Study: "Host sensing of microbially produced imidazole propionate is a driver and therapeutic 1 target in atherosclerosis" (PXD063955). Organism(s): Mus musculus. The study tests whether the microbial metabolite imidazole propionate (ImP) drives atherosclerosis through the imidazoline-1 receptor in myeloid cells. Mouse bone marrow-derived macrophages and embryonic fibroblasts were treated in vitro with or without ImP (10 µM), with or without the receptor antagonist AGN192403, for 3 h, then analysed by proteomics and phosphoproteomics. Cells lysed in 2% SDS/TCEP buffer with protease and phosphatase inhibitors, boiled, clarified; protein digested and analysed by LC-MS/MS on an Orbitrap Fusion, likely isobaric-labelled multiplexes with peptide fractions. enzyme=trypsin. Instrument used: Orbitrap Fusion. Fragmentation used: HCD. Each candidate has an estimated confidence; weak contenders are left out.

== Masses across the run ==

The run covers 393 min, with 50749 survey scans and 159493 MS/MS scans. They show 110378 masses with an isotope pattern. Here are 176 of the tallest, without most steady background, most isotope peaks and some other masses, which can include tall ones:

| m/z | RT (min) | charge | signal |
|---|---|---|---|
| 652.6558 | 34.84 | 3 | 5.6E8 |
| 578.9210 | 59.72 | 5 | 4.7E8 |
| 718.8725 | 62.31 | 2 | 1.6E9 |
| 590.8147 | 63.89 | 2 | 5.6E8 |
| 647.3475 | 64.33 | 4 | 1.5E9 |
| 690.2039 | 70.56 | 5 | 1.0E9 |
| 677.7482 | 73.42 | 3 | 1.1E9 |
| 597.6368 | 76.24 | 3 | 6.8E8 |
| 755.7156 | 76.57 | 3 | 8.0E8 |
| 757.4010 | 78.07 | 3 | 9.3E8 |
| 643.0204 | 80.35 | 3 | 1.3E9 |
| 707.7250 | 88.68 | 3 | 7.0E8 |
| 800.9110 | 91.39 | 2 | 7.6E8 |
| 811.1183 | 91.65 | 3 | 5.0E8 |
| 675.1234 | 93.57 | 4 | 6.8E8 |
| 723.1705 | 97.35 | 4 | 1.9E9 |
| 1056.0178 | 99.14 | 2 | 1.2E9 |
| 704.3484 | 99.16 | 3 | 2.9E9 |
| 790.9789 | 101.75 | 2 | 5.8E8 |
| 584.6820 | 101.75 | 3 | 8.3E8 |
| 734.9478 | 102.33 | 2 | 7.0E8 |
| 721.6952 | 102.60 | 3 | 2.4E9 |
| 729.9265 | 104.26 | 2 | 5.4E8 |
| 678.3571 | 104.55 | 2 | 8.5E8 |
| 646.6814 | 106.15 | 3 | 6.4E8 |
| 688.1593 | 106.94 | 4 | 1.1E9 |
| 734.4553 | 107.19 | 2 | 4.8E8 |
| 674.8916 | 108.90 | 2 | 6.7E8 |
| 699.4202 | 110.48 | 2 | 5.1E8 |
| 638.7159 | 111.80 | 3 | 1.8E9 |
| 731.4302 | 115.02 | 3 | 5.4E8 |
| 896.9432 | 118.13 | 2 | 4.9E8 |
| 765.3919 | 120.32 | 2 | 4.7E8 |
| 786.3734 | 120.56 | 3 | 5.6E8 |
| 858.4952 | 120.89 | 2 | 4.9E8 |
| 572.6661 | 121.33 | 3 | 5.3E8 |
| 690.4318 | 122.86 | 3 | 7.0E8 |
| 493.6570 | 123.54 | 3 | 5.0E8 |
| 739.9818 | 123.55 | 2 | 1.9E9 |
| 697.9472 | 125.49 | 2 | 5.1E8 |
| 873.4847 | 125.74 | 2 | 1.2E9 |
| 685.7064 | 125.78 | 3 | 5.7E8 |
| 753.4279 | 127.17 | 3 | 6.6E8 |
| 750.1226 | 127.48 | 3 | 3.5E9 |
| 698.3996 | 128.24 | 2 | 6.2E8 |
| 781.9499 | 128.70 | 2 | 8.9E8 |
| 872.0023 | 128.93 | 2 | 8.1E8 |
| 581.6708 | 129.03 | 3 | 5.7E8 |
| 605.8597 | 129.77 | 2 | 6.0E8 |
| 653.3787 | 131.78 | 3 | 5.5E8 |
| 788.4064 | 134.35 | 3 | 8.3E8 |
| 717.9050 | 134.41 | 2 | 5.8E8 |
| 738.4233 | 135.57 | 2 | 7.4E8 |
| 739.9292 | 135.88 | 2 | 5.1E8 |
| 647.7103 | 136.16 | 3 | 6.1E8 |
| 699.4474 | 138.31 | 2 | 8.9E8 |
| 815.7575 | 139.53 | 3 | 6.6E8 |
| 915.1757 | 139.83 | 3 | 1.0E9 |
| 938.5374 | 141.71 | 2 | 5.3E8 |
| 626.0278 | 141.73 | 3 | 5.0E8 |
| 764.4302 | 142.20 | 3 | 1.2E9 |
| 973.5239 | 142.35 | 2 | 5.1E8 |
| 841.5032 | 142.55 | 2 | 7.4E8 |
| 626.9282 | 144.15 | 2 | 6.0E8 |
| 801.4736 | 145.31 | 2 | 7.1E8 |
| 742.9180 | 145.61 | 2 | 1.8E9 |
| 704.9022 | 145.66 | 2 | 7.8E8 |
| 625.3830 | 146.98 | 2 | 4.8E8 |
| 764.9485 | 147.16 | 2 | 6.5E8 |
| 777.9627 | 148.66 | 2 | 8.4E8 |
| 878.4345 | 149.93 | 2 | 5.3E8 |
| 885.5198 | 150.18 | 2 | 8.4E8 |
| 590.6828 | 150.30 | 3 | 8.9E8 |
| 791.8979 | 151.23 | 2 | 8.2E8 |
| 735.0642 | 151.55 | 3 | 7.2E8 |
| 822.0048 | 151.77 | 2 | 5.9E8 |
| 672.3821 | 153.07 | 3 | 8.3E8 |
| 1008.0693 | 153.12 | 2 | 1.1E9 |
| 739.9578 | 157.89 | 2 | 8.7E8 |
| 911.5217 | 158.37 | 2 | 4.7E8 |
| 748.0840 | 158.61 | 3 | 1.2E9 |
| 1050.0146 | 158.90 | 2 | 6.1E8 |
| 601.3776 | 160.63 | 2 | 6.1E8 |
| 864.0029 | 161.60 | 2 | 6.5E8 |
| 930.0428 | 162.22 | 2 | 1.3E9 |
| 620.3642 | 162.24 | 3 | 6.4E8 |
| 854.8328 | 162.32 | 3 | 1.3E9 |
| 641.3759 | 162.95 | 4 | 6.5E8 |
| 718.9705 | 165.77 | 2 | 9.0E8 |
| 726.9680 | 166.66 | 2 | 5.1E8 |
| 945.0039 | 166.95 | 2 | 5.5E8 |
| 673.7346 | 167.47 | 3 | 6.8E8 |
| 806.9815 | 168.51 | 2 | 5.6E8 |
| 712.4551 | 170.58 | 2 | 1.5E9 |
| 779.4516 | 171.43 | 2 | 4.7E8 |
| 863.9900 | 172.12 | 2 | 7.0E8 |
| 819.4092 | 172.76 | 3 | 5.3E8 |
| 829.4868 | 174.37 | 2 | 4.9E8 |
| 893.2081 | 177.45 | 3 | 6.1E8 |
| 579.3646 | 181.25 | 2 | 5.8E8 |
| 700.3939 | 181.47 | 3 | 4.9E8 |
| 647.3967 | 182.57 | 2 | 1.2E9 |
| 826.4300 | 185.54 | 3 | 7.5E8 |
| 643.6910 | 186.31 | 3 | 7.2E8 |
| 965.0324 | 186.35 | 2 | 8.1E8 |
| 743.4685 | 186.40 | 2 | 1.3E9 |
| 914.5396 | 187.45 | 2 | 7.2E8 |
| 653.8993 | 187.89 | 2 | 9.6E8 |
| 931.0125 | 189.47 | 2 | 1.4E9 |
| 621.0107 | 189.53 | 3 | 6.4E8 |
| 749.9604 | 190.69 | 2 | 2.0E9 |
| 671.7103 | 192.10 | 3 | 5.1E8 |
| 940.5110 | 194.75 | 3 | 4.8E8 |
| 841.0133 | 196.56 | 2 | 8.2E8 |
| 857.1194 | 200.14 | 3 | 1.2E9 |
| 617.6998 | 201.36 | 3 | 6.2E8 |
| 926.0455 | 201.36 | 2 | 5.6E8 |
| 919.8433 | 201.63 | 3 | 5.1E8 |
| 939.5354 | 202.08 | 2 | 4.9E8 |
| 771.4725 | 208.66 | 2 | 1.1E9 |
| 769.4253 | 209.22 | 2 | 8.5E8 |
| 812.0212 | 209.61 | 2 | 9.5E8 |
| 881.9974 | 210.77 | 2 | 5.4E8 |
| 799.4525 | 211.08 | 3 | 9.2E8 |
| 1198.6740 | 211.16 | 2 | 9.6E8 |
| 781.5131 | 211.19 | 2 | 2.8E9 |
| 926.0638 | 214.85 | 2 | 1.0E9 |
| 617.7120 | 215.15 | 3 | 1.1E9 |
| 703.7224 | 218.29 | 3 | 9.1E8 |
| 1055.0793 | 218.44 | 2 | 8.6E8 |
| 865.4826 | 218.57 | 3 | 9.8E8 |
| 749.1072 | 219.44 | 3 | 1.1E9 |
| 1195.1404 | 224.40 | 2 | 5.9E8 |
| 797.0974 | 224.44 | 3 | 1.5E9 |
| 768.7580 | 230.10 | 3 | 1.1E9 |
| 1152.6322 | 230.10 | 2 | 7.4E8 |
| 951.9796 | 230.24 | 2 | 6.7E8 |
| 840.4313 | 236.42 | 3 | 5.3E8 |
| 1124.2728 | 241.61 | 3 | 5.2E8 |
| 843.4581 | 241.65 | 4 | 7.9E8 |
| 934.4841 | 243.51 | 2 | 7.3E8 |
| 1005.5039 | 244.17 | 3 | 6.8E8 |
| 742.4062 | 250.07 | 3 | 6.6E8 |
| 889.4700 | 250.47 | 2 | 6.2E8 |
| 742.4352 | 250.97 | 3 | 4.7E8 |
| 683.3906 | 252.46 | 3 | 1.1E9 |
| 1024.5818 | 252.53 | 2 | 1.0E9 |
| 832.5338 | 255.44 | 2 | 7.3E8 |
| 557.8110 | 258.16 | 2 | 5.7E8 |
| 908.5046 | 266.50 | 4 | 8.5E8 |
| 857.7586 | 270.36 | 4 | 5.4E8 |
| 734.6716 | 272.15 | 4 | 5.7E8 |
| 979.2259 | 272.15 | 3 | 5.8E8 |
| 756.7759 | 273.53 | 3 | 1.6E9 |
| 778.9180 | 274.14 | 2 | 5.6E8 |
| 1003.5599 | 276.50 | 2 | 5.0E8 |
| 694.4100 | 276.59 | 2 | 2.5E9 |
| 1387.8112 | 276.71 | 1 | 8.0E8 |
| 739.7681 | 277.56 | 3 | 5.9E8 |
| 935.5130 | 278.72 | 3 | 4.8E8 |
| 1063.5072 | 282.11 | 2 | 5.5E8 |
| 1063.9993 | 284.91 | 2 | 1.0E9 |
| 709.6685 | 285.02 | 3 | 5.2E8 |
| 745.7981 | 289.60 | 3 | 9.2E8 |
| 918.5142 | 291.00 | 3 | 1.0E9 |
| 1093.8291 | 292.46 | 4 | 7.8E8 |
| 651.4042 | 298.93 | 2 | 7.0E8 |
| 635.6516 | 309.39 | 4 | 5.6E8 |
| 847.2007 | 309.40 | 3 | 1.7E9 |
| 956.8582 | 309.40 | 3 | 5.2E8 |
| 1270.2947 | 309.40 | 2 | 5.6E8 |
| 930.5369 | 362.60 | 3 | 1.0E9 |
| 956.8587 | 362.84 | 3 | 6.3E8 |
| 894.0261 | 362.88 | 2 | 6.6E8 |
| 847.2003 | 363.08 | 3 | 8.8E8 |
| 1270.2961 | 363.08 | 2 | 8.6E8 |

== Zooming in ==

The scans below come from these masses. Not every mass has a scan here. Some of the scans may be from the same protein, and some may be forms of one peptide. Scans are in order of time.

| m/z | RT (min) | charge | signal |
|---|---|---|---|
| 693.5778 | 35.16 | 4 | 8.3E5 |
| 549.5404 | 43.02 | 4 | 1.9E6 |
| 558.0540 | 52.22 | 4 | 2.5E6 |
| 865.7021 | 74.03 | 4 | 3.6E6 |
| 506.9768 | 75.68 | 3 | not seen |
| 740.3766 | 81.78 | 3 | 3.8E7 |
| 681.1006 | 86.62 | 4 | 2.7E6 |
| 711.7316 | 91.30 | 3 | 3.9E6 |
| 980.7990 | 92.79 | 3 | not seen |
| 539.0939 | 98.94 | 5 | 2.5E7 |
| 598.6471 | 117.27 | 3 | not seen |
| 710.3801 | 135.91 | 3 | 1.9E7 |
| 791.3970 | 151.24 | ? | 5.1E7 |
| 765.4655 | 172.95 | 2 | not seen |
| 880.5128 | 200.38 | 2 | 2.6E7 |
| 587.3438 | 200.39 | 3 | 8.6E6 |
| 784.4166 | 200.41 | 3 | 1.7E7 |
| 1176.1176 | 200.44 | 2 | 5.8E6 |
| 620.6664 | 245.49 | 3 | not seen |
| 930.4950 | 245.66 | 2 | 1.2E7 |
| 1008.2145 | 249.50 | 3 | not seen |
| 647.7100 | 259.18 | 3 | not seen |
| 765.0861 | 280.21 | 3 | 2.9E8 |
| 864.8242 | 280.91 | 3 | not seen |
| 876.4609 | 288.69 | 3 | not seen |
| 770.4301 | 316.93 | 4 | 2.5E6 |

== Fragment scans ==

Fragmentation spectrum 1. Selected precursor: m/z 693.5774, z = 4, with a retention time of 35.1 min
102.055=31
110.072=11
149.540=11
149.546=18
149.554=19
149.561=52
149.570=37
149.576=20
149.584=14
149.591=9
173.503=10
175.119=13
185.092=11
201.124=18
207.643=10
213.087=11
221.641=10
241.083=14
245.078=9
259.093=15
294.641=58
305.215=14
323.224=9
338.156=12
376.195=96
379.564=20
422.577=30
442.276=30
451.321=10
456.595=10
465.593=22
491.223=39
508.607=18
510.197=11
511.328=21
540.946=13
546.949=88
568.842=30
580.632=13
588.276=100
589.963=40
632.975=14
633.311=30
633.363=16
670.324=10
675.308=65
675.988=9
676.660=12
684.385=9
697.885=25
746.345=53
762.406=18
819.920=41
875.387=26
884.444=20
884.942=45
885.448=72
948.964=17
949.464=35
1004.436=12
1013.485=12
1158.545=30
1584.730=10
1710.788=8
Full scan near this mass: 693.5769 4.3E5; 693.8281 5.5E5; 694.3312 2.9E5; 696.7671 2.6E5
Identified fragments: 175.12 -> y1, 376.20 -> y4, 491.22 -> y5, 588.28 -> y6, 294.64 -> y6++, 675.31 -> y7, 338.16 -> y7++, 746.35 -> y8, 875.39 -> y9, 1004.44 -> y10, 442.28 -> b1, 221.64 -> b1++, 511.33 -> b3++, 568.84 -> b4++, 379.56 -> b4+++, 633.36 -> b5++, 422.58 -> b5+++, 697.89 -> b6++, 465.59 -> b6+++, 762.41 -> b7++, 508.61 -> b7+++, 819.92 -> b8++, 546.95 -> b8+++, 884.44 -> b9++, 589.96 -> b9+++, 948.96 -> b10++, 632.98 -> b10+++, 1013.49 -> b11++, 675.99 -> b11+++, 185.09 -> internal SP, 213.09 -> internal PD, 241.08 -> internal EE-H2O, 245.08 -> internal DE, 259.09 -> internal EE, 102.06 -> E immonium, 110.07 -> H immonium, 305.22 -> tag ion, 633.31 -> b10+++ 13C, 949.46 -> b10++ 13C
Best hit: (+304.21)-HFK(+304.21)DEEEDEEEASPDGSGR (99%)

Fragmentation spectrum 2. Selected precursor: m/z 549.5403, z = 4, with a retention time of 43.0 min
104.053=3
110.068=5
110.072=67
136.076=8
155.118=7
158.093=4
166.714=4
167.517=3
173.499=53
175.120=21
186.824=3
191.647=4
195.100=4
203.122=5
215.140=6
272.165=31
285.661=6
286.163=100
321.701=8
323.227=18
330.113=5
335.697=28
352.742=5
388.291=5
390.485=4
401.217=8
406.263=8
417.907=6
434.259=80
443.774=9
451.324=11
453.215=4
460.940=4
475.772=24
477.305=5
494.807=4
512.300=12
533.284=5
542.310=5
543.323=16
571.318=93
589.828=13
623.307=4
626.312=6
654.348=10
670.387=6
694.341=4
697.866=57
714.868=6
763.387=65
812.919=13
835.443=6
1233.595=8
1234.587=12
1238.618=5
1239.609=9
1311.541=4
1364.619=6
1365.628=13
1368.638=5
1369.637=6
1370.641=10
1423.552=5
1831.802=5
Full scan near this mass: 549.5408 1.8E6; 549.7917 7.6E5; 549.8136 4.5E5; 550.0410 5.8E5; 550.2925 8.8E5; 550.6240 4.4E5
Identified fragments: 175.12 -> y1, 475.77 -> y5++, 533.28 -> y6++, 589.83 -> y7++, 654.35 -> y8++, 697.87 -> y9++, 763.39 -> y10++, 812.92 -> y11++, 434.26 -> b1, 571.32 -> b2, 286.16 -> b2++, 670.39 -> b3, 335.70 -> b3++, 401.22 -> b4++, 623.31 -> b8++, 158.09 -> y1-NH3, 406.26 -> a1, 543.32 -> a2, 104.05 -> M immonium, 110.07 -> H immonium
Best hit: (+304.21)-EHVMSEIDNNK(+304.21)DR (99%)

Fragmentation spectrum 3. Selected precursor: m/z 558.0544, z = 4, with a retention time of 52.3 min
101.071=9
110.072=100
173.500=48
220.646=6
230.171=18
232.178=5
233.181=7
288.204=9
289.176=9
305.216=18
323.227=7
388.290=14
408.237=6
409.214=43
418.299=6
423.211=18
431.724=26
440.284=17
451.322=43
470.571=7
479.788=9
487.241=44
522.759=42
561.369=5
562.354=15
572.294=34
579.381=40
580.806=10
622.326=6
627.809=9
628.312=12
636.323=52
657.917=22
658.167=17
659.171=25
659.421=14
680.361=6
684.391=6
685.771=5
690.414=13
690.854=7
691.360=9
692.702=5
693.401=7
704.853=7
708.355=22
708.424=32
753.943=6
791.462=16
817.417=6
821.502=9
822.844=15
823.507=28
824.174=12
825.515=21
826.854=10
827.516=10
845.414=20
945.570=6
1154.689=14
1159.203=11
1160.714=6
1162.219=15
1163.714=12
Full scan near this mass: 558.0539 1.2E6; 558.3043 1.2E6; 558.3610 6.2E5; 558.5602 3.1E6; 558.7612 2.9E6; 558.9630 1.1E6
Identified fragments: -
Best hit: unknown

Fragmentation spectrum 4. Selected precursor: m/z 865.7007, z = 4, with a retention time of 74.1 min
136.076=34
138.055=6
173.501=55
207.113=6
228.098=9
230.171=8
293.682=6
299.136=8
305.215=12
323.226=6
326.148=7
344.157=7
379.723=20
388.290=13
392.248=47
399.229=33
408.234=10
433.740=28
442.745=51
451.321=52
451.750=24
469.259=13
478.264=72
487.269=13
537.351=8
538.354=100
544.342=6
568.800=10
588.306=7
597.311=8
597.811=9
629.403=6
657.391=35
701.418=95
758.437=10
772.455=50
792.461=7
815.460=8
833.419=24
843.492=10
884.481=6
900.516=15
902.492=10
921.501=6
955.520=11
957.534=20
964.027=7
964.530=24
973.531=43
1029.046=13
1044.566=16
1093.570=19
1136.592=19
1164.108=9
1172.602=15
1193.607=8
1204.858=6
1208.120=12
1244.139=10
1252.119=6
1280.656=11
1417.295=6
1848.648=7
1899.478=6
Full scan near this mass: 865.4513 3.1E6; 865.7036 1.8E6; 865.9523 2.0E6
Identified fragments: 451.32 -> y1, 538.35 -> y2, 701.42 -> y3, 772.46 -> y4, 843.49 -> y5, 900.52 -> y6, 957.53 -> y7, 1044.57 -> y8, 392.25 -> b1, 657.39 -> b4, 758.44 -> b5, 815.46 -> b6, 902.49 -> b7, 973.53 -> b8, 1136.59 -> b9, 1193.61 -> b10, 1280.66 -> b11, 964.53 -> b14++, 1029.05 -> b15++, 1093.57 -> b16++, 1172.60 -> b18++, 1208.12 -> b19++, 884.48 -> b7-H2O, 955.52 -> b8-H2O, 136.08 -> Y immonium, 305.22 -> tag ion
Best hit: (+304.21)-SPPATGSAYGSSQK(+304.21)EESAASGGAAYSK(+304.21) as its M+1 isotope (99%)

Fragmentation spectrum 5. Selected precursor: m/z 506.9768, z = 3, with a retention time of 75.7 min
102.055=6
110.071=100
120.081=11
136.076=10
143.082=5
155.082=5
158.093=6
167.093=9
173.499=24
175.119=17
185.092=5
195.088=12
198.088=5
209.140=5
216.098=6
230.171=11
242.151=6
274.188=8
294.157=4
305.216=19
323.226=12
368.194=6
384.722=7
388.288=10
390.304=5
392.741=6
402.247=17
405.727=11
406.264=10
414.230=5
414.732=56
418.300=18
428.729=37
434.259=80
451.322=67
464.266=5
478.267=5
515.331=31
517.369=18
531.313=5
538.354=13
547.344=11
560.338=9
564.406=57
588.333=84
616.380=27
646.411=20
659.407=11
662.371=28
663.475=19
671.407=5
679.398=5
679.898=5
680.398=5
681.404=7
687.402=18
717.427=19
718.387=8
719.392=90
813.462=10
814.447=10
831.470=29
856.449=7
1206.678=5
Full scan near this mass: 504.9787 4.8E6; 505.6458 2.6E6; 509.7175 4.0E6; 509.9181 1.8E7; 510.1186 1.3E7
Identified fragments: 451.32 -> y1, 564.41 -> y2, 663.48 -> y3, 434.26 -> b1, 547.34 -> b2, 662.37 -> b3, 719.39 -> b4, 856.45 -> b5, 428.73 -> b5++, 478.27 -> b6++, 406.26 -> a1, 167.09 -> internal GH-CO, 195.09 -> internal GH, 294.16 -> internal GHV, 102.06 -> E immonium, 110.07 -> H immonium, 305.22 -> tag ion
Best hit: (+304.21)-ELDGHVLK(+304.21) (99%)

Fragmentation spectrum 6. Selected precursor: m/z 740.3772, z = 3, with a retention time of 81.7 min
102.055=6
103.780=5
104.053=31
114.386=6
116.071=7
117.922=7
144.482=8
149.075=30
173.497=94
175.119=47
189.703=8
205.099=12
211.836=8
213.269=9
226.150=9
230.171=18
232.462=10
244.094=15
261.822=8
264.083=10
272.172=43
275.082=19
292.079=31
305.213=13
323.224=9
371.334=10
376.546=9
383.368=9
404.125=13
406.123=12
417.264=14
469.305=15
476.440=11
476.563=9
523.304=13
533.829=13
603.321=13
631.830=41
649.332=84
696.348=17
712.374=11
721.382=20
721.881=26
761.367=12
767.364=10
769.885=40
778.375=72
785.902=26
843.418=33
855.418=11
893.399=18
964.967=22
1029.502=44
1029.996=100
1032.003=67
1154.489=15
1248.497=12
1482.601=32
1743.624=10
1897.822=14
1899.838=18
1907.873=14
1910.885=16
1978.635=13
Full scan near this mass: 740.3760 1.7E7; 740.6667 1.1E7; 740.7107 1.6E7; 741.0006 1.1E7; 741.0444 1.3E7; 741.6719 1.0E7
Identified fragments: 175.12 -> y1, 649.33 -> y5, 778.38 -> y6, 893.40 -> y7, 1482.60 -> y12, 469.31 -> b3++, 533.83 -> b4++, 721.38 -> b7++, 785.90 -> b8++, 712.37 -> b7-H2O++, 102.06 -> E immonium, 104.05 -> M immonium, 305.21 -> tag ion, 721.88 -> b7++ 13C
Best hit: (+304.21)-K(+304.21)AEEMEDEPFTER (99%)

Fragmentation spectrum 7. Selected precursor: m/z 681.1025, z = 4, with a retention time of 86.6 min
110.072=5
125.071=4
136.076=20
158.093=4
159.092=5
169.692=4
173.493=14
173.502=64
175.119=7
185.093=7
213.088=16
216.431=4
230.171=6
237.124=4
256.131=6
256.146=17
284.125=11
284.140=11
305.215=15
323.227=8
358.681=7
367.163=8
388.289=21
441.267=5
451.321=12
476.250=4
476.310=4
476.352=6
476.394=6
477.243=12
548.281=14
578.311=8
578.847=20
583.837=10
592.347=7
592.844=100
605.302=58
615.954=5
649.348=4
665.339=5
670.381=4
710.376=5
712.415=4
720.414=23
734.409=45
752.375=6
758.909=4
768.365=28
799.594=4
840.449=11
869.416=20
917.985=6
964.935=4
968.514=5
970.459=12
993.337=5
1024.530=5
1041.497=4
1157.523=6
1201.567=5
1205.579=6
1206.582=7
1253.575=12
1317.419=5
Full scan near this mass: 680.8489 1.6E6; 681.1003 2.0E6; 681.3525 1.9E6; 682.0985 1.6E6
Identified fragments: 175.12 -> y1, 477.24 -> y5, 548.28 -> y6, 605.30 -> y7, 768.37 -> y8, 869.42 -> y9, 970.46 -> y10, 1041.50 -> y11, 1253.58 -> y13, 578.31 -> b3, 665.34 -> b4, 752.38 -> b5, 592.84 -> b6++, 734.41 -> b8++, 840.45 -> b10++, 158.09 -> y1-NH3, 583.84 -> b6-H2O++, 917.99 -> b12-NH3++, 185.09 -> internal PD-CO, 213.09 -> internal PD, 256.15 -> internal PW-CO, 284.13 -> internal PDA, 284.14 -> internal PW, 136.08 -> Y immonium, 159.09 -> W immonium, 305.22 -> tag ion
Best hit: (+304.21)-GSESSK(+304.21)PWPDATTYGAGSASR as its M+1 isotope (99%)

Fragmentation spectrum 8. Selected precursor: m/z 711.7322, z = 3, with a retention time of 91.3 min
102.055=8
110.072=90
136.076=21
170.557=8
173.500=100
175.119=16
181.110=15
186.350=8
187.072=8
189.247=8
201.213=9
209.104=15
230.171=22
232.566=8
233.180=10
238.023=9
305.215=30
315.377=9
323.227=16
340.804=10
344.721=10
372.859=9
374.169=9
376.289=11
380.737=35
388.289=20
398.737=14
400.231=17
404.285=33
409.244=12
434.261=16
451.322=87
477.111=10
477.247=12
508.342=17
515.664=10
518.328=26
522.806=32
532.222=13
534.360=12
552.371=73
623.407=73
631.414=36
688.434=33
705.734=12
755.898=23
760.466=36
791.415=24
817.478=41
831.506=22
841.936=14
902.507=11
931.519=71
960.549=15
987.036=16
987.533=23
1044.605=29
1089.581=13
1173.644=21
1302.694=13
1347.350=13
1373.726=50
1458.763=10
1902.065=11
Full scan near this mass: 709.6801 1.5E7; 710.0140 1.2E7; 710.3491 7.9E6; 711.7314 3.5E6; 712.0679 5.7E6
Identified fragments: 451.32 -> y1, 552.37 -> y2, 623.41 -> y3, 760.47 -> y4, 380.74 -> y4++, 831.51 -> y5, 960.55 -> y6, 1089.58 -> y7, 404.29 -> b1, 518.33 -> b2, 631.41 -> b3, 688.43 -> b4, 817.48 -> b5, 931.52 -> b6, 1044.61 -> b7, 1173.64 -> b8, 1302.69 -> b9, 1373.73 -> b10, 755.90 -> b11++, 791.42 -> b12++, 841.94 -> b13++, 534.36 -> y2-H2O, 376.29 -> a1, 705.73 -> p-H2O+++, 181.11 -> internal AH-CO, 187.07 -> internal GE, 209.10 -> internal AH, 102.06 -> E immonium, 110.07 -> H immonium, 305.22 -> tag ion
Best hit: (+304.21)-VNLGENIEEAHATK(+304.21) (99%)

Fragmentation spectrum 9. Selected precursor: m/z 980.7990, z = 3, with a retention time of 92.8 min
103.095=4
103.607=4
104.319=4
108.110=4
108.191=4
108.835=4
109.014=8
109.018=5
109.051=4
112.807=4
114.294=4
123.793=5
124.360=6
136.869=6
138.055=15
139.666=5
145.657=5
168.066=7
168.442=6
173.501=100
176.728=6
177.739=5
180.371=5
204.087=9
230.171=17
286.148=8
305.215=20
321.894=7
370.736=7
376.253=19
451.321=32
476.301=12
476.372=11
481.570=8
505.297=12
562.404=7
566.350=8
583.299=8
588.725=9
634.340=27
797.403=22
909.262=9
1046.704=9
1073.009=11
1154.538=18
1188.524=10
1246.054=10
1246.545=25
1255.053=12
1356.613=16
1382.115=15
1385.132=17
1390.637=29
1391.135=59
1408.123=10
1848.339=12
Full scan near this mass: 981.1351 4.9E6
Identified fragments: 451.32 -> y1, 566.35 -> y2, 376.25 -> b1, 505.30 -> b2, 634.34 -> b3, 797.40 -> b4, 305.22 -> tag ion
Best hit: (+304.21)-AEEYPEEAEEREESTSGFDK(+304.21) (90%)

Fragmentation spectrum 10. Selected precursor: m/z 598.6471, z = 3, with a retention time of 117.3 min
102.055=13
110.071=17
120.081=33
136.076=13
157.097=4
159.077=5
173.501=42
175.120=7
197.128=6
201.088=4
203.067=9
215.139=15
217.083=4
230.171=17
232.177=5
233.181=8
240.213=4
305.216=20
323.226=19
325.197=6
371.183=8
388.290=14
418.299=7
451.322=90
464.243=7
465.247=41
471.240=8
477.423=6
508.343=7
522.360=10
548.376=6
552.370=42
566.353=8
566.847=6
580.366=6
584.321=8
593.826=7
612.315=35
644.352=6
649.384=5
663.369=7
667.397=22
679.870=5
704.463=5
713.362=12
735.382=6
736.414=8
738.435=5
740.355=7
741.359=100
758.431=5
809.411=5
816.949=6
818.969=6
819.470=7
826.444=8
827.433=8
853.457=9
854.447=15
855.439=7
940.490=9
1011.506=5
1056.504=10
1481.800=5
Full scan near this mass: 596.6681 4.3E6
Identified fragments: 451.32 -> y1, 552.37 -> y2, 667.40 -> y3, 738.44 -> y4, 853.46 -> y5, 940.49 -> y6, 465.25 -> b1, 612.32 -> b2, 741.36 -> b3, 854.45 -> b4, 1056.50 -> b6, 649.38 -> y3-H2O, 325.20 -> y3-H2O++, 584.32 -> a2, 713.36 -> a3, 826.44 -> a4, 203.07 -> internal SD, 217.08 -> internal DT, 102.06 -> E immonium, 120.08 -> F immonium, 305.22 -> tag ion
Best hit: (+304.21)-C(+57.02)FEISDADTK(+304.21) (99%)

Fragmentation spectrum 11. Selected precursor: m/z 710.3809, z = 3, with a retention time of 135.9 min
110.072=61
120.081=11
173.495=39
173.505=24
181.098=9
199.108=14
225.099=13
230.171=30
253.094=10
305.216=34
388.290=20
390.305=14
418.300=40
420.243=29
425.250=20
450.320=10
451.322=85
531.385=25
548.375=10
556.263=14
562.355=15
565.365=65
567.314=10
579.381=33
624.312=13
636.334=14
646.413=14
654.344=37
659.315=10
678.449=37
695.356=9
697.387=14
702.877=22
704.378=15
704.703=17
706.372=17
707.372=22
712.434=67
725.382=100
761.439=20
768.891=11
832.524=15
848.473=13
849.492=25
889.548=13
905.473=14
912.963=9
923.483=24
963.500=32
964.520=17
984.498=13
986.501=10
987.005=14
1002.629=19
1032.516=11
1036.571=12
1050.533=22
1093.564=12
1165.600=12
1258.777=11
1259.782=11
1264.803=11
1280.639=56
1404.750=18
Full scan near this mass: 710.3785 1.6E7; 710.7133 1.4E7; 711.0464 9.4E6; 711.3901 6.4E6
Identified fragments: 451.32 -> y1, 565.37 -> y2, 712.43 -> y3, 849.49 -> y4, 425.25 -> y4++, 964.52 -> y5, 1093.56 -> y6, 1404.75 -> y9, 702.88 -> y9++, 420.24 -> b1, 567.31 -> b2, 654.34 -> b3, 725.38 -> b4, 923.48 -> b6, 1036.57 -> b7, 1165.60 -> b8, 1280.64 -> b9, 636.33 -> b3-H2O, 707.37 -> b4-H2O, 905.47 -> b6-H2O, 697.39 -> a4, 704.38 -> p-H2O+++, 704.70 -> p-NH3+++, 181.10 -> internal PT-H2O, 199.11 -> internal PT, 225.10 -> internal DH-CO, 253.09 -> internal DH, 556.26 -> internal PTLED, 110.07 -> H immonium, 120.08 -> F immonium, 305.22 -> tag ion
Best hit: (+304.21)-DFSAPTLEDHFNK(+304.21) (90%)
Apparently also in the isolation window: (+304.21)-ILGPGLNK(+304.21) (2+, m/z 710.46): 531.39 -> b2, 678.45 -> y3, 832.52 -> y5, 889.55 -> y6, 1002.63 -> y7

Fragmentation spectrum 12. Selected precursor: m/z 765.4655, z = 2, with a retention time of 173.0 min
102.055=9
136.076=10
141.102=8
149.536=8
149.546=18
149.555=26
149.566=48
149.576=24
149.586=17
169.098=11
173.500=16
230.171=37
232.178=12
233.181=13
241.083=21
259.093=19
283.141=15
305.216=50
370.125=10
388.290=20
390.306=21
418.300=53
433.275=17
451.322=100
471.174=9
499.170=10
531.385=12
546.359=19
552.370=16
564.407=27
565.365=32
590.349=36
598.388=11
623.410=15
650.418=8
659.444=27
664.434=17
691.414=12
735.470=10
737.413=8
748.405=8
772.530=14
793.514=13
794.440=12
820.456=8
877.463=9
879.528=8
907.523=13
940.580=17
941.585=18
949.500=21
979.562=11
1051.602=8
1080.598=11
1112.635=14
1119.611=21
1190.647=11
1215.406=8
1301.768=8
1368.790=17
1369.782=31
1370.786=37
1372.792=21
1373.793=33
Identified fragments: 451.32 -> y1, 552.37 -> y2, 623.41 -> y3, 793.51 -> y5, 940.58 -> y6, 1112.64 -> y8, 418.30 -> b1, 590.35 -> b3, 737.41 -> b4, 794.44 -> b5, 907.52 -> b6, 390.31 -> a1, 879.53 -> a6, 305.22 -> tag ion, 941.59 -> y6 13C
Best hit: (+304.21)-IGDFGLATK(+304.21) (99%)

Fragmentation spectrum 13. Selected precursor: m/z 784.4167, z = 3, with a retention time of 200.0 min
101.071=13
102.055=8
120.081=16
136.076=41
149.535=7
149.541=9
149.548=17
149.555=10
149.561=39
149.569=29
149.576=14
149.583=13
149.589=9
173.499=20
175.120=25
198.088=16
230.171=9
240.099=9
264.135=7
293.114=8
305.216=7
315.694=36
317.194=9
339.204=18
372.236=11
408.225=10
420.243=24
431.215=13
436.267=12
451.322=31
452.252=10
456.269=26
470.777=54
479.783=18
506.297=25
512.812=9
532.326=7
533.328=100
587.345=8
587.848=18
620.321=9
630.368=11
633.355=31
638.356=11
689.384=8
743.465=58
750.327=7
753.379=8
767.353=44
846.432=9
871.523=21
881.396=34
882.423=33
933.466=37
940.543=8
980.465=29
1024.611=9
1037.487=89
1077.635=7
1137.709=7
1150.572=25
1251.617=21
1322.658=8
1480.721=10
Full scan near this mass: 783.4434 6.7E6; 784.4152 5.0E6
Identified fragments: 175.12 -> y1, 767.35 -> y6, 881.40 -> y7, 980.47 -> y8, 1037.49 -> y9, 1150.57 -> y10, 1251.62 -> y11, 1322.66 -> y12, 1480.72 -> y14, 420.24 -> b1, 533.33 -> b2, 743.47 -> b4, 871.52 -> b5, 750.33 -> y6-NH3, 940.54 -> b6-H2O, 339.20 -> internal PLQ, 101.07 -> Q immonium, 136.08 -> Y immonium, 305.22 -> tag ion
Best hit: (+304.21)-DIPLQSAATLGVNPC(+57.02)TAYR (99%)

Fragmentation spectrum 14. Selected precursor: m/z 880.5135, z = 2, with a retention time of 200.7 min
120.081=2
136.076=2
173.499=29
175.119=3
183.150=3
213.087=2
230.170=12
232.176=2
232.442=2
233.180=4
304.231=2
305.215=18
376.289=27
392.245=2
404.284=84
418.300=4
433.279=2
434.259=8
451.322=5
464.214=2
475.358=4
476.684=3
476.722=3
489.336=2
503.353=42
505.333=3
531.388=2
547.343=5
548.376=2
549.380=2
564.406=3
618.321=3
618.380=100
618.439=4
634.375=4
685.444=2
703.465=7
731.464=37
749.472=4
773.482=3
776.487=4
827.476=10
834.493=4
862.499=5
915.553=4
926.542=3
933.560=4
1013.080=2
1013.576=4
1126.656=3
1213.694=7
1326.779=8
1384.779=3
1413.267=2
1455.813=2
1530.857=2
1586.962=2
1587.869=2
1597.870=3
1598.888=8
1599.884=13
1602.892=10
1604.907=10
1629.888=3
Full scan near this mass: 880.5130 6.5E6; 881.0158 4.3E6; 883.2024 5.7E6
Identified fragments: 175.12 -> y1, 827.48 -> y9, 926.54 -> y10, 1013.58 -> y11, 1126.66 -> y12, 1213.69 -> y13, 1326.78 -> y14, 434.26 -> b1, 547.34 -> b2, 634.38 -> b3, 834.49 -> b5, 933.56 -> b6, 915.55 -> b6-H2O, 305.22 -> tag ion
Best hit: (+304.21)-EISLSVPIGGGASLR (90%)

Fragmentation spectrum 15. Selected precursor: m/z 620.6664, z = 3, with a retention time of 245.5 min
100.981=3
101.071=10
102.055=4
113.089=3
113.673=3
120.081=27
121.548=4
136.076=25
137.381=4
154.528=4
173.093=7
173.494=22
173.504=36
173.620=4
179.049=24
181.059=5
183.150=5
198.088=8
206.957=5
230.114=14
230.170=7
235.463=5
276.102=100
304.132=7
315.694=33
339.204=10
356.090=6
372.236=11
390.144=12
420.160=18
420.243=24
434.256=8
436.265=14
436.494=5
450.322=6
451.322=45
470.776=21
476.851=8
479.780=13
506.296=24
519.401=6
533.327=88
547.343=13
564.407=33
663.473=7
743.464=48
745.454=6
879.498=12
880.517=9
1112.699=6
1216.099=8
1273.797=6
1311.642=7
Compared with scan 13, the neutral mass is about 491.25 Da lighter. Recurring here: scan 13's b1, b2 and b4. Moved by the same mass: scan 13's y6 to 276.10 (y2 here), y7 to 390.14 (y3 here).
Identified fragments: 179.05 -> y1, 276.10 -> y2, 390.14 -> y3, 420.24 -> b1, 533.33 -> b2, 743.46 -> b4, 230.11 -> internal SAA, 339.20 -> internal PLQ, 101.07 -> Q immonium
Best hit: (+304.21)-DIPLQSAATLGVNPC(+57.02) (90%)

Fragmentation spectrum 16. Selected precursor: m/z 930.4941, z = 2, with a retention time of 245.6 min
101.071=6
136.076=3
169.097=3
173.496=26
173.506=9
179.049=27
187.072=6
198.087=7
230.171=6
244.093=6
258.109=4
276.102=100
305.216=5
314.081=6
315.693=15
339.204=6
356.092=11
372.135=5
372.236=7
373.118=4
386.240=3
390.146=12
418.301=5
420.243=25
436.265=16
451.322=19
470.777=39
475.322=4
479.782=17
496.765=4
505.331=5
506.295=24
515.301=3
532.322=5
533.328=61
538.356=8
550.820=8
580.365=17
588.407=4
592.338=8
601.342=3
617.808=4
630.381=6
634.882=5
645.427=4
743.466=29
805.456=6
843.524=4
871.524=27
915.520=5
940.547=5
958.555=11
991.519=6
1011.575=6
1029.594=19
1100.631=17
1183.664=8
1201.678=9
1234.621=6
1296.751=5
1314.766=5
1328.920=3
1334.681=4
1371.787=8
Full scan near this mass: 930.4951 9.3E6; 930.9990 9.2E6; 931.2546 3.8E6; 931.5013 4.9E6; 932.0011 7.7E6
The same neutral mass as scan 15, in a different charge state and at about the same time. The peaks in common include scan 15's b1, b2, b4, y1, y2 and y3.
Identified fragments: 179.05 -> y1, 276.10 -> y2, 390.15 -> y3, 420.24 -> b1, 533.33 -> b2, 630.38 -> b3, 743.47 -> b4, 871.52 -> b5, 958.56 -> b6, 1029.59 -> b7, 1100.63 -> b8, 1201.68 -> b9, 1314.77 -> b10, 1371.79 -> b11, 372.14 -> y3-H2O, 373.12 -> y3-NH3, 940.55 -> b6-H2O, 1011.58 -> b7-H2O, 1183.66 -> b9-H2O, 1296.75 -> b10-H2O, 505.33 -> a2, 843.52 -> a5, 339.20 -> internal PLQ, 101.07 -> Q immonium, 305.22 -> tag ion
Best hit: (+304.21)-DIPLQSAATLGVNPC(+57.02) (99%)

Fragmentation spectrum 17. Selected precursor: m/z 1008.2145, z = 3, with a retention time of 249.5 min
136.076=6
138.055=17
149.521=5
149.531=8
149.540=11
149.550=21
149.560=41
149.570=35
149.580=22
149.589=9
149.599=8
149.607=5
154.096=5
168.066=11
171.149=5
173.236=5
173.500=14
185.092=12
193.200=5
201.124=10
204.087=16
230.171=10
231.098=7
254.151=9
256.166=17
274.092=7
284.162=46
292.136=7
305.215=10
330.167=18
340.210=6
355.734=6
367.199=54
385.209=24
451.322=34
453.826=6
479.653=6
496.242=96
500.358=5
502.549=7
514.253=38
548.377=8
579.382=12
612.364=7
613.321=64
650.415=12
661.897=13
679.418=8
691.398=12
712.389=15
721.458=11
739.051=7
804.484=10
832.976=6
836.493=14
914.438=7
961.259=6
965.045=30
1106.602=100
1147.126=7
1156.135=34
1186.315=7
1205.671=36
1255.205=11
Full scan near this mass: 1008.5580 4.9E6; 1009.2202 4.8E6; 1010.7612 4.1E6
Identified fragments: 451.32 -> y1, 579.38 -> y2, 650.42 -> y3, 721.46 -> y4, 836.49 -> y13++, 965.05 -> y16++, 1106.60 -> y19++, 1156.14 -> y20++, 1205.67 -> y21++, 1255.21 -> y22++, 185.09 -> b2, 284.16 -> b3, 385.21 -> b4, 514.25 -> b5, 613.32 -> b6, 712.39 -> b7, 1147.13 -> y20-H2O++, 367.20 -> b4-H2O, 496.24 -> b5-H2O, 256.17 -> a3, 201.12 -> internal VT, 231.10 -> internal TE, 330.17 -> internal VTE, 305.22 -> tag ion
Best hit: (+42.01)-AAVTEVVVPADGAEARPLAAEELAAQK(+304.21) (99%)

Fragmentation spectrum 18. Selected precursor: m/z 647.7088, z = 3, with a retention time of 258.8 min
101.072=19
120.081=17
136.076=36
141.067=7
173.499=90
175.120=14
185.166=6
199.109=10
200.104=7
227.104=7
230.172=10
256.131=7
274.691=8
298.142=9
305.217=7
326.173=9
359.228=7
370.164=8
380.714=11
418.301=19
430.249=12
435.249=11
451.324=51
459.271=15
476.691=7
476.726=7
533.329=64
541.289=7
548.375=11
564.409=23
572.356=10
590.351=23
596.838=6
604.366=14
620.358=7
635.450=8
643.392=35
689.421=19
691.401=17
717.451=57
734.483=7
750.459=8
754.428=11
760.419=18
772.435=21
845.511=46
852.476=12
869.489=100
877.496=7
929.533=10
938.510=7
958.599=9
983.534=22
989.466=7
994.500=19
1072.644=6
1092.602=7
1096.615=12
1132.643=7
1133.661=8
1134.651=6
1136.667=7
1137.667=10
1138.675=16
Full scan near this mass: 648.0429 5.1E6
Identified fragments: 175.12 -> y1, 459.27 -> y4, 572.36 -> y5, 643.39 -> y6, 772.44 -> y7, 869.49 -> y8, 435.25 -> y8++, 983.53 -> y9, 1096.62 -> y10, 418.30 -> b1, 533.33 -> b2, 717.45 -> b4, 845.51 -> b5, 958.60 -> b6, 1072.64 -> b7, 754.43 -> y7-H2O, 199.11 -> internal PE-CO, 200.10 -> internal AQ, 227.10 -> internal PE, 298.14 -> internal PEA, 101.07 -> Q immonium, 305.22 -> tag ion
Best hit: (+304.21)-IDIAQLNPEALGNIR (98%)

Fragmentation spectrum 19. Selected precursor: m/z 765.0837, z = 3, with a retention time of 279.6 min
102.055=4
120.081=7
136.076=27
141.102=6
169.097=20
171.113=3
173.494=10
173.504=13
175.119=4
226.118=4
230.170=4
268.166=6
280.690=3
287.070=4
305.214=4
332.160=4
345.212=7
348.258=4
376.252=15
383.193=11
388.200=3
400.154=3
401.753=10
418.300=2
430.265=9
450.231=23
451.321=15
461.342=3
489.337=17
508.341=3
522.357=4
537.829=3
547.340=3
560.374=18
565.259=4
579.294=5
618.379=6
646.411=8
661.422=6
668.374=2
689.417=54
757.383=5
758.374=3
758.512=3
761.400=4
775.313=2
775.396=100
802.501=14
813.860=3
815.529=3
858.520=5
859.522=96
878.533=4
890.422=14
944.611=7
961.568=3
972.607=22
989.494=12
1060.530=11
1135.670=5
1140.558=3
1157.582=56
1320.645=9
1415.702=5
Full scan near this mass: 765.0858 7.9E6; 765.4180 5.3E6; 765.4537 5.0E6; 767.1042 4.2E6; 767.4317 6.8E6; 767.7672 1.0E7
Identified fragments: 175.12 -> y1, 450.23 -> y4, 565.26 -> y5, 775.40 -> y7, 388.20 -> y7++, 890.42 -> y8, 989.49 -> y9, 1060.53 -> y10, 1157.58 -> y11, 579.29 -> y11++, 1320.65 -> y12, 376.25 -> b1, 489.34 -> b2, 560.37 -> b3, 689.42 -> b4, 802.50 -> b5, 859.52 -> b6, 972.61 -> b7, 1135.67 -> b8, 757.38 -> y7-H2O, 758.37 -> y7-NH3, 1140.56 -> y11-NH3, 348.26 -> a1, 461.34 -> a2, 661.42 -> a4, 944.61 -> a7, 141.10 -> internal PA-CO, 169.10 -> internal PA, 171.11 -> internal LG, 268.17 -> internal PAV, 332.16 -> internal YPA, 383.19 -> internal PAVD, 102.06 -> E immonium, 136.08 -> Y immonium, 305.21 -> tag ion
Best hit: (+304.21)-AIAELGIYPAVDPLDSTSR as its M+1 isotope (90%)

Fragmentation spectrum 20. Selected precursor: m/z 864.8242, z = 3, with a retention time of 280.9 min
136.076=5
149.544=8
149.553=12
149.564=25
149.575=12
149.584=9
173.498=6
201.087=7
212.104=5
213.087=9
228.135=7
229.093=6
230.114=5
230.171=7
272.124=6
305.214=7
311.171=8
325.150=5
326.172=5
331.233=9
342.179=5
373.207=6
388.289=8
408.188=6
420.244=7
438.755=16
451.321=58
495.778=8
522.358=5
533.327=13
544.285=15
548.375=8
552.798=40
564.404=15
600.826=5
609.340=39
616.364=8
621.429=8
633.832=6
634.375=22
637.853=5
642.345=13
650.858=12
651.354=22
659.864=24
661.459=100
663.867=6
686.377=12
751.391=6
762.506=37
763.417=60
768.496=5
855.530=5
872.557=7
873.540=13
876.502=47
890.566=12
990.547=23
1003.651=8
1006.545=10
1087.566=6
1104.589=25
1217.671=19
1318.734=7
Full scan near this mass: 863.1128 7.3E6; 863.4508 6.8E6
Identified fragments: 451.32 -> y1, 564.40 -> y2, 661.46 -> y3, 331.23 -> y3++, 762.51 -> y4, 890.57 -> y5, 1003.65 -> y6, 420.24 -> b1, 533.33 -> b2, 634.38 -> b3, 763.42 -> b4, 876.50 -> b5, 990.55 -> b6, 1104.59 -> b7, 1217.67 -> b8, 872.56 -> y5-H2O, 873.54 -> y5-NH3, 616.36 -> b3-H2O, 1087.57 -> b7-NH3, 201.09 -> internal AE, 212.10 -> internal QT-H2O, 228.14 -> internal IN, 229.09 -> internal NN, 230.11 -> internal QT, 272.12 -> internal AEA, 342.18 -> internal INN, 305.21 -> tag ion
Best hit: (+304.21)-DITEINNLTAEAIQTPLK(+304.21) (90%)

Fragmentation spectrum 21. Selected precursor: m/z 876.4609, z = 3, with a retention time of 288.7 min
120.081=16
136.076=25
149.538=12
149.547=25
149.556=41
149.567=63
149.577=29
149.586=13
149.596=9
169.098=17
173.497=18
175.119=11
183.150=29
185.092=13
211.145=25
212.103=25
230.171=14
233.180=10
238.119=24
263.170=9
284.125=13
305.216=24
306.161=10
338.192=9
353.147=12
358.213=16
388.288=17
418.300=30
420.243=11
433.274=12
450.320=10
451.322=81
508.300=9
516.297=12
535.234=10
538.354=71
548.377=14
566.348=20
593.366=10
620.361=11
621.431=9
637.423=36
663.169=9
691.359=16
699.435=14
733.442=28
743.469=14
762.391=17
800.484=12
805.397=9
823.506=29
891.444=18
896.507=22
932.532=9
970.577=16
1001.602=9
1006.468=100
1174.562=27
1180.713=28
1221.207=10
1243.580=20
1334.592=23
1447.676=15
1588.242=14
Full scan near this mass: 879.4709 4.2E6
Identified fragments: 451.32 -> y1, 538.35 -> y2, 637.42 -> y3, 823.51 -> y4, 970.58 -> y5, 1180.71 -> y7, 433.27 -> b1, 691.36 -> b3, 762.39 -> b4, 891.44 -> b5, 1006.47 -> b6, 1174.56 -> b8, 1334.59 -> b9, 1447.68 -> b10, 284.13 -> internal DPA, 358.21 -> internal PIF, 120.08 -> F immonium, 305.22 -> tag ion
Best hit: (+304.21)-QEEAEDPAC(+57.02)IPIFWVSK(+304.21) (99%)

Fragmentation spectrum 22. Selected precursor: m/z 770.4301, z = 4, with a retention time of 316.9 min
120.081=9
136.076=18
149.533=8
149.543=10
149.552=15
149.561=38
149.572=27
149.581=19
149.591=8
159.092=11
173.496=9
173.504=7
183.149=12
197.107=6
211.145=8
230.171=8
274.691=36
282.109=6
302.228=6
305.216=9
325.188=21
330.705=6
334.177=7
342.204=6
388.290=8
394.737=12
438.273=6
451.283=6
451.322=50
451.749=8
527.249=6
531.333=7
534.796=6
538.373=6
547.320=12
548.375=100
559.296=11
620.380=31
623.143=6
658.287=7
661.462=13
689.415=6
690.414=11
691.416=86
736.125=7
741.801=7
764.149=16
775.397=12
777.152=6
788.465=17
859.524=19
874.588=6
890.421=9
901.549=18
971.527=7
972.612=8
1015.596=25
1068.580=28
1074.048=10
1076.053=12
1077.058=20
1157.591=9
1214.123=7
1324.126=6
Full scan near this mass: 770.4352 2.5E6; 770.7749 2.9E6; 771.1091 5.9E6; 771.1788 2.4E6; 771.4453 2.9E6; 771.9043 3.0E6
Identified fragments: 451.32 -> y1, 548.38 -> y2, 274.69 -> y2++, 661.46 -> y3, 620.38 -> b3, 691.42 -> b4, 788.47 -> b5, 901.55 -> b6, 1015.60 -> b7, 531.33 -> b2-H2O, 183.15 -> internal PI-CO, 211.15 -> internal PI, 325.19 -> internal PIN, 334.18 -> internal YGL, 527.25 -> internal PSDIN, 658.29 -> internal PSDINM, 136.08 -> Y immonium, 305.22 -> tag ion
Best hit: (+304.21)-MLAAPINPSDINMIQGNYGLLPK(+304.21) (90%)
Apparently also in the isolation window: (+304.21)-GANIQLLDLPGIIEGAAQGR (3+, m/z 770.78): 547.32 -> b3, 559.30 -> y6, 971.53 -> y10, 1068.58 -> y11

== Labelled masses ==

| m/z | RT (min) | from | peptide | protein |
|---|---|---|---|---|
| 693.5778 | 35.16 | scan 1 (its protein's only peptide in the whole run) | (+304.21)-HFK(+304.21)DEEEDEEEASPDGSGR | Zbtb7a (rests on one peptide) |
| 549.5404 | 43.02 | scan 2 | (+304.21)-EHVMSEIDNNK(+304.21)DR | Nucb2 |
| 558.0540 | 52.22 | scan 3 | not assigned | - |
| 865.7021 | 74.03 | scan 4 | (+304.21)-SPPATGSAYGSSQK(+304.21)EESAASGGAAYSK(+304.21) as its M+1 isotope | Thrap3 |
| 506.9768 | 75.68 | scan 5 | (+304.21)-ELDGHVLK(+304.21) | Pum1 (or a close relative) |
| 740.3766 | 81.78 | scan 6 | (+304.21)-K(+304.21)AEEMEDEPFTER | Thrap3 |
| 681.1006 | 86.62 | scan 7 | (+304.21)-GSESSK(+304.21)PWPDATTYGAGSASR as its M+1 isotope | Thrap3 |
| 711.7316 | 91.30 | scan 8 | (+304.21)-VNLGENIEEAHATK(+304.21) | Ckap2 |
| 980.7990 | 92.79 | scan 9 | (+304.21)-AEEYPEEAEEREESTSGFDK(+304.21) | Thrap3 |
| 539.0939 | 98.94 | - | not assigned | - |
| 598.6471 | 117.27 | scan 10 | (+304.21)-C(+57.02)FEISDADTK(+304.21) | Plk1 |
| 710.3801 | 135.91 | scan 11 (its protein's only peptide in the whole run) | (+304.21)-DFSAPTLEDHFNK(+304.21) | Mfap1a (rests on one peptide) |
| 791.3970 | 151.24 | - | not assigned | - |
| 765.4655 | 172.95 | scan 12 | (+304.21)-IGDFGLATK(+304.21) | Plk1 |
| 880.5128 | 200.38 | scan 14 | (+304.21)-EISLSVPIGGGASLR | Cdca8 |
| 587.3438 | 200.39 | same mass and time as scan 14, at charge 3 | (+304.21)-EISLSVPIGGGASLR | Cdca8 |
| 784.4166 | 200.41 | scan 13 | (+304.21)-DIPLQSAATLGVNPC(+57.02)TAYR | Mecr |
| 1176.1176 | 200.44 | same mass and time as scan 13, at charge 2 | (+304.21)-DIPLQSAATLGVNPC(+57.02)TAYR | Mecr |
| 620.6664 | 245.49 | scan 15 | (+304.21)-DIPLQSAATLGVNPC(+57.02) | Mecr |
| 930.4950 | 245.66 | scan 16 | (+304.21)-DIPLQSAATLGVNPC(+57.02) | Mecr |
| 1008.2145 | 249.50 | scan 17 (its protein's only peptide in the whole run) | (+42.01)-AAVTEVVVPADGAEARPLAAEELAAQK(+304.21) | Syf2 (rests on one peptide) |
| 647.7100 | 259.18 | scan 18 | (+304.21)-IDIAQLNPEALGNIR | Cdca8 |
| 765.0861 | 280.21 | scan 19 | (+304.21)-AIAELGIYPAVDPLDSTSR as its M+1 isotope | Atp5f1b |
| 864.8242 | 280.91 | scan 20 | (+304.21)-DITEINNLTAEAIQTPLK(+304.21) | Cdca8 |
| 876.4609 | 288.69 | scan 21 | (+304.21)-QEEAEDPAC(+57.02)IPIFWVSK(+304.21) | Plk1 |
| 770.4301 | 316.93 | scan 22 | (+304.21)-MLAAPINPSDINMIQGNYGLLPK(+304.21) | Mecr |

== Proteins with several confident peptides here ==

- Scans 4, 6, 7 and 9: 4 peptides of Thyroid hormone receptor-associated protein 3 (Thrap3, Q569Z6). These scans cover residues 216-236, 320-346, 481-493 and 789-808 of its 951 residues.
- Scans 10, 12 and 21: 3 peptides of Serine/threonine-protein kinase PLK1 (Plk1, Q07832). These scans cover residues 67-76, 192-200 and 397-413 of its 603 residues.
- Scans 13, 15, 16 and 22: 3 peptides of Enoyl-[acyl-carrier-protein] reductase, mitochondrial (Mecr, Q9DCS3). These scans cover residues 77-99 and 155-173 of its 373 residues.
- Scans 14, 18 and 20: 3 peptides of Borealin (Cdca8, Q8BHX3). These scans cover residues 92-109, 235-249 and 258-272 of its 289 residues.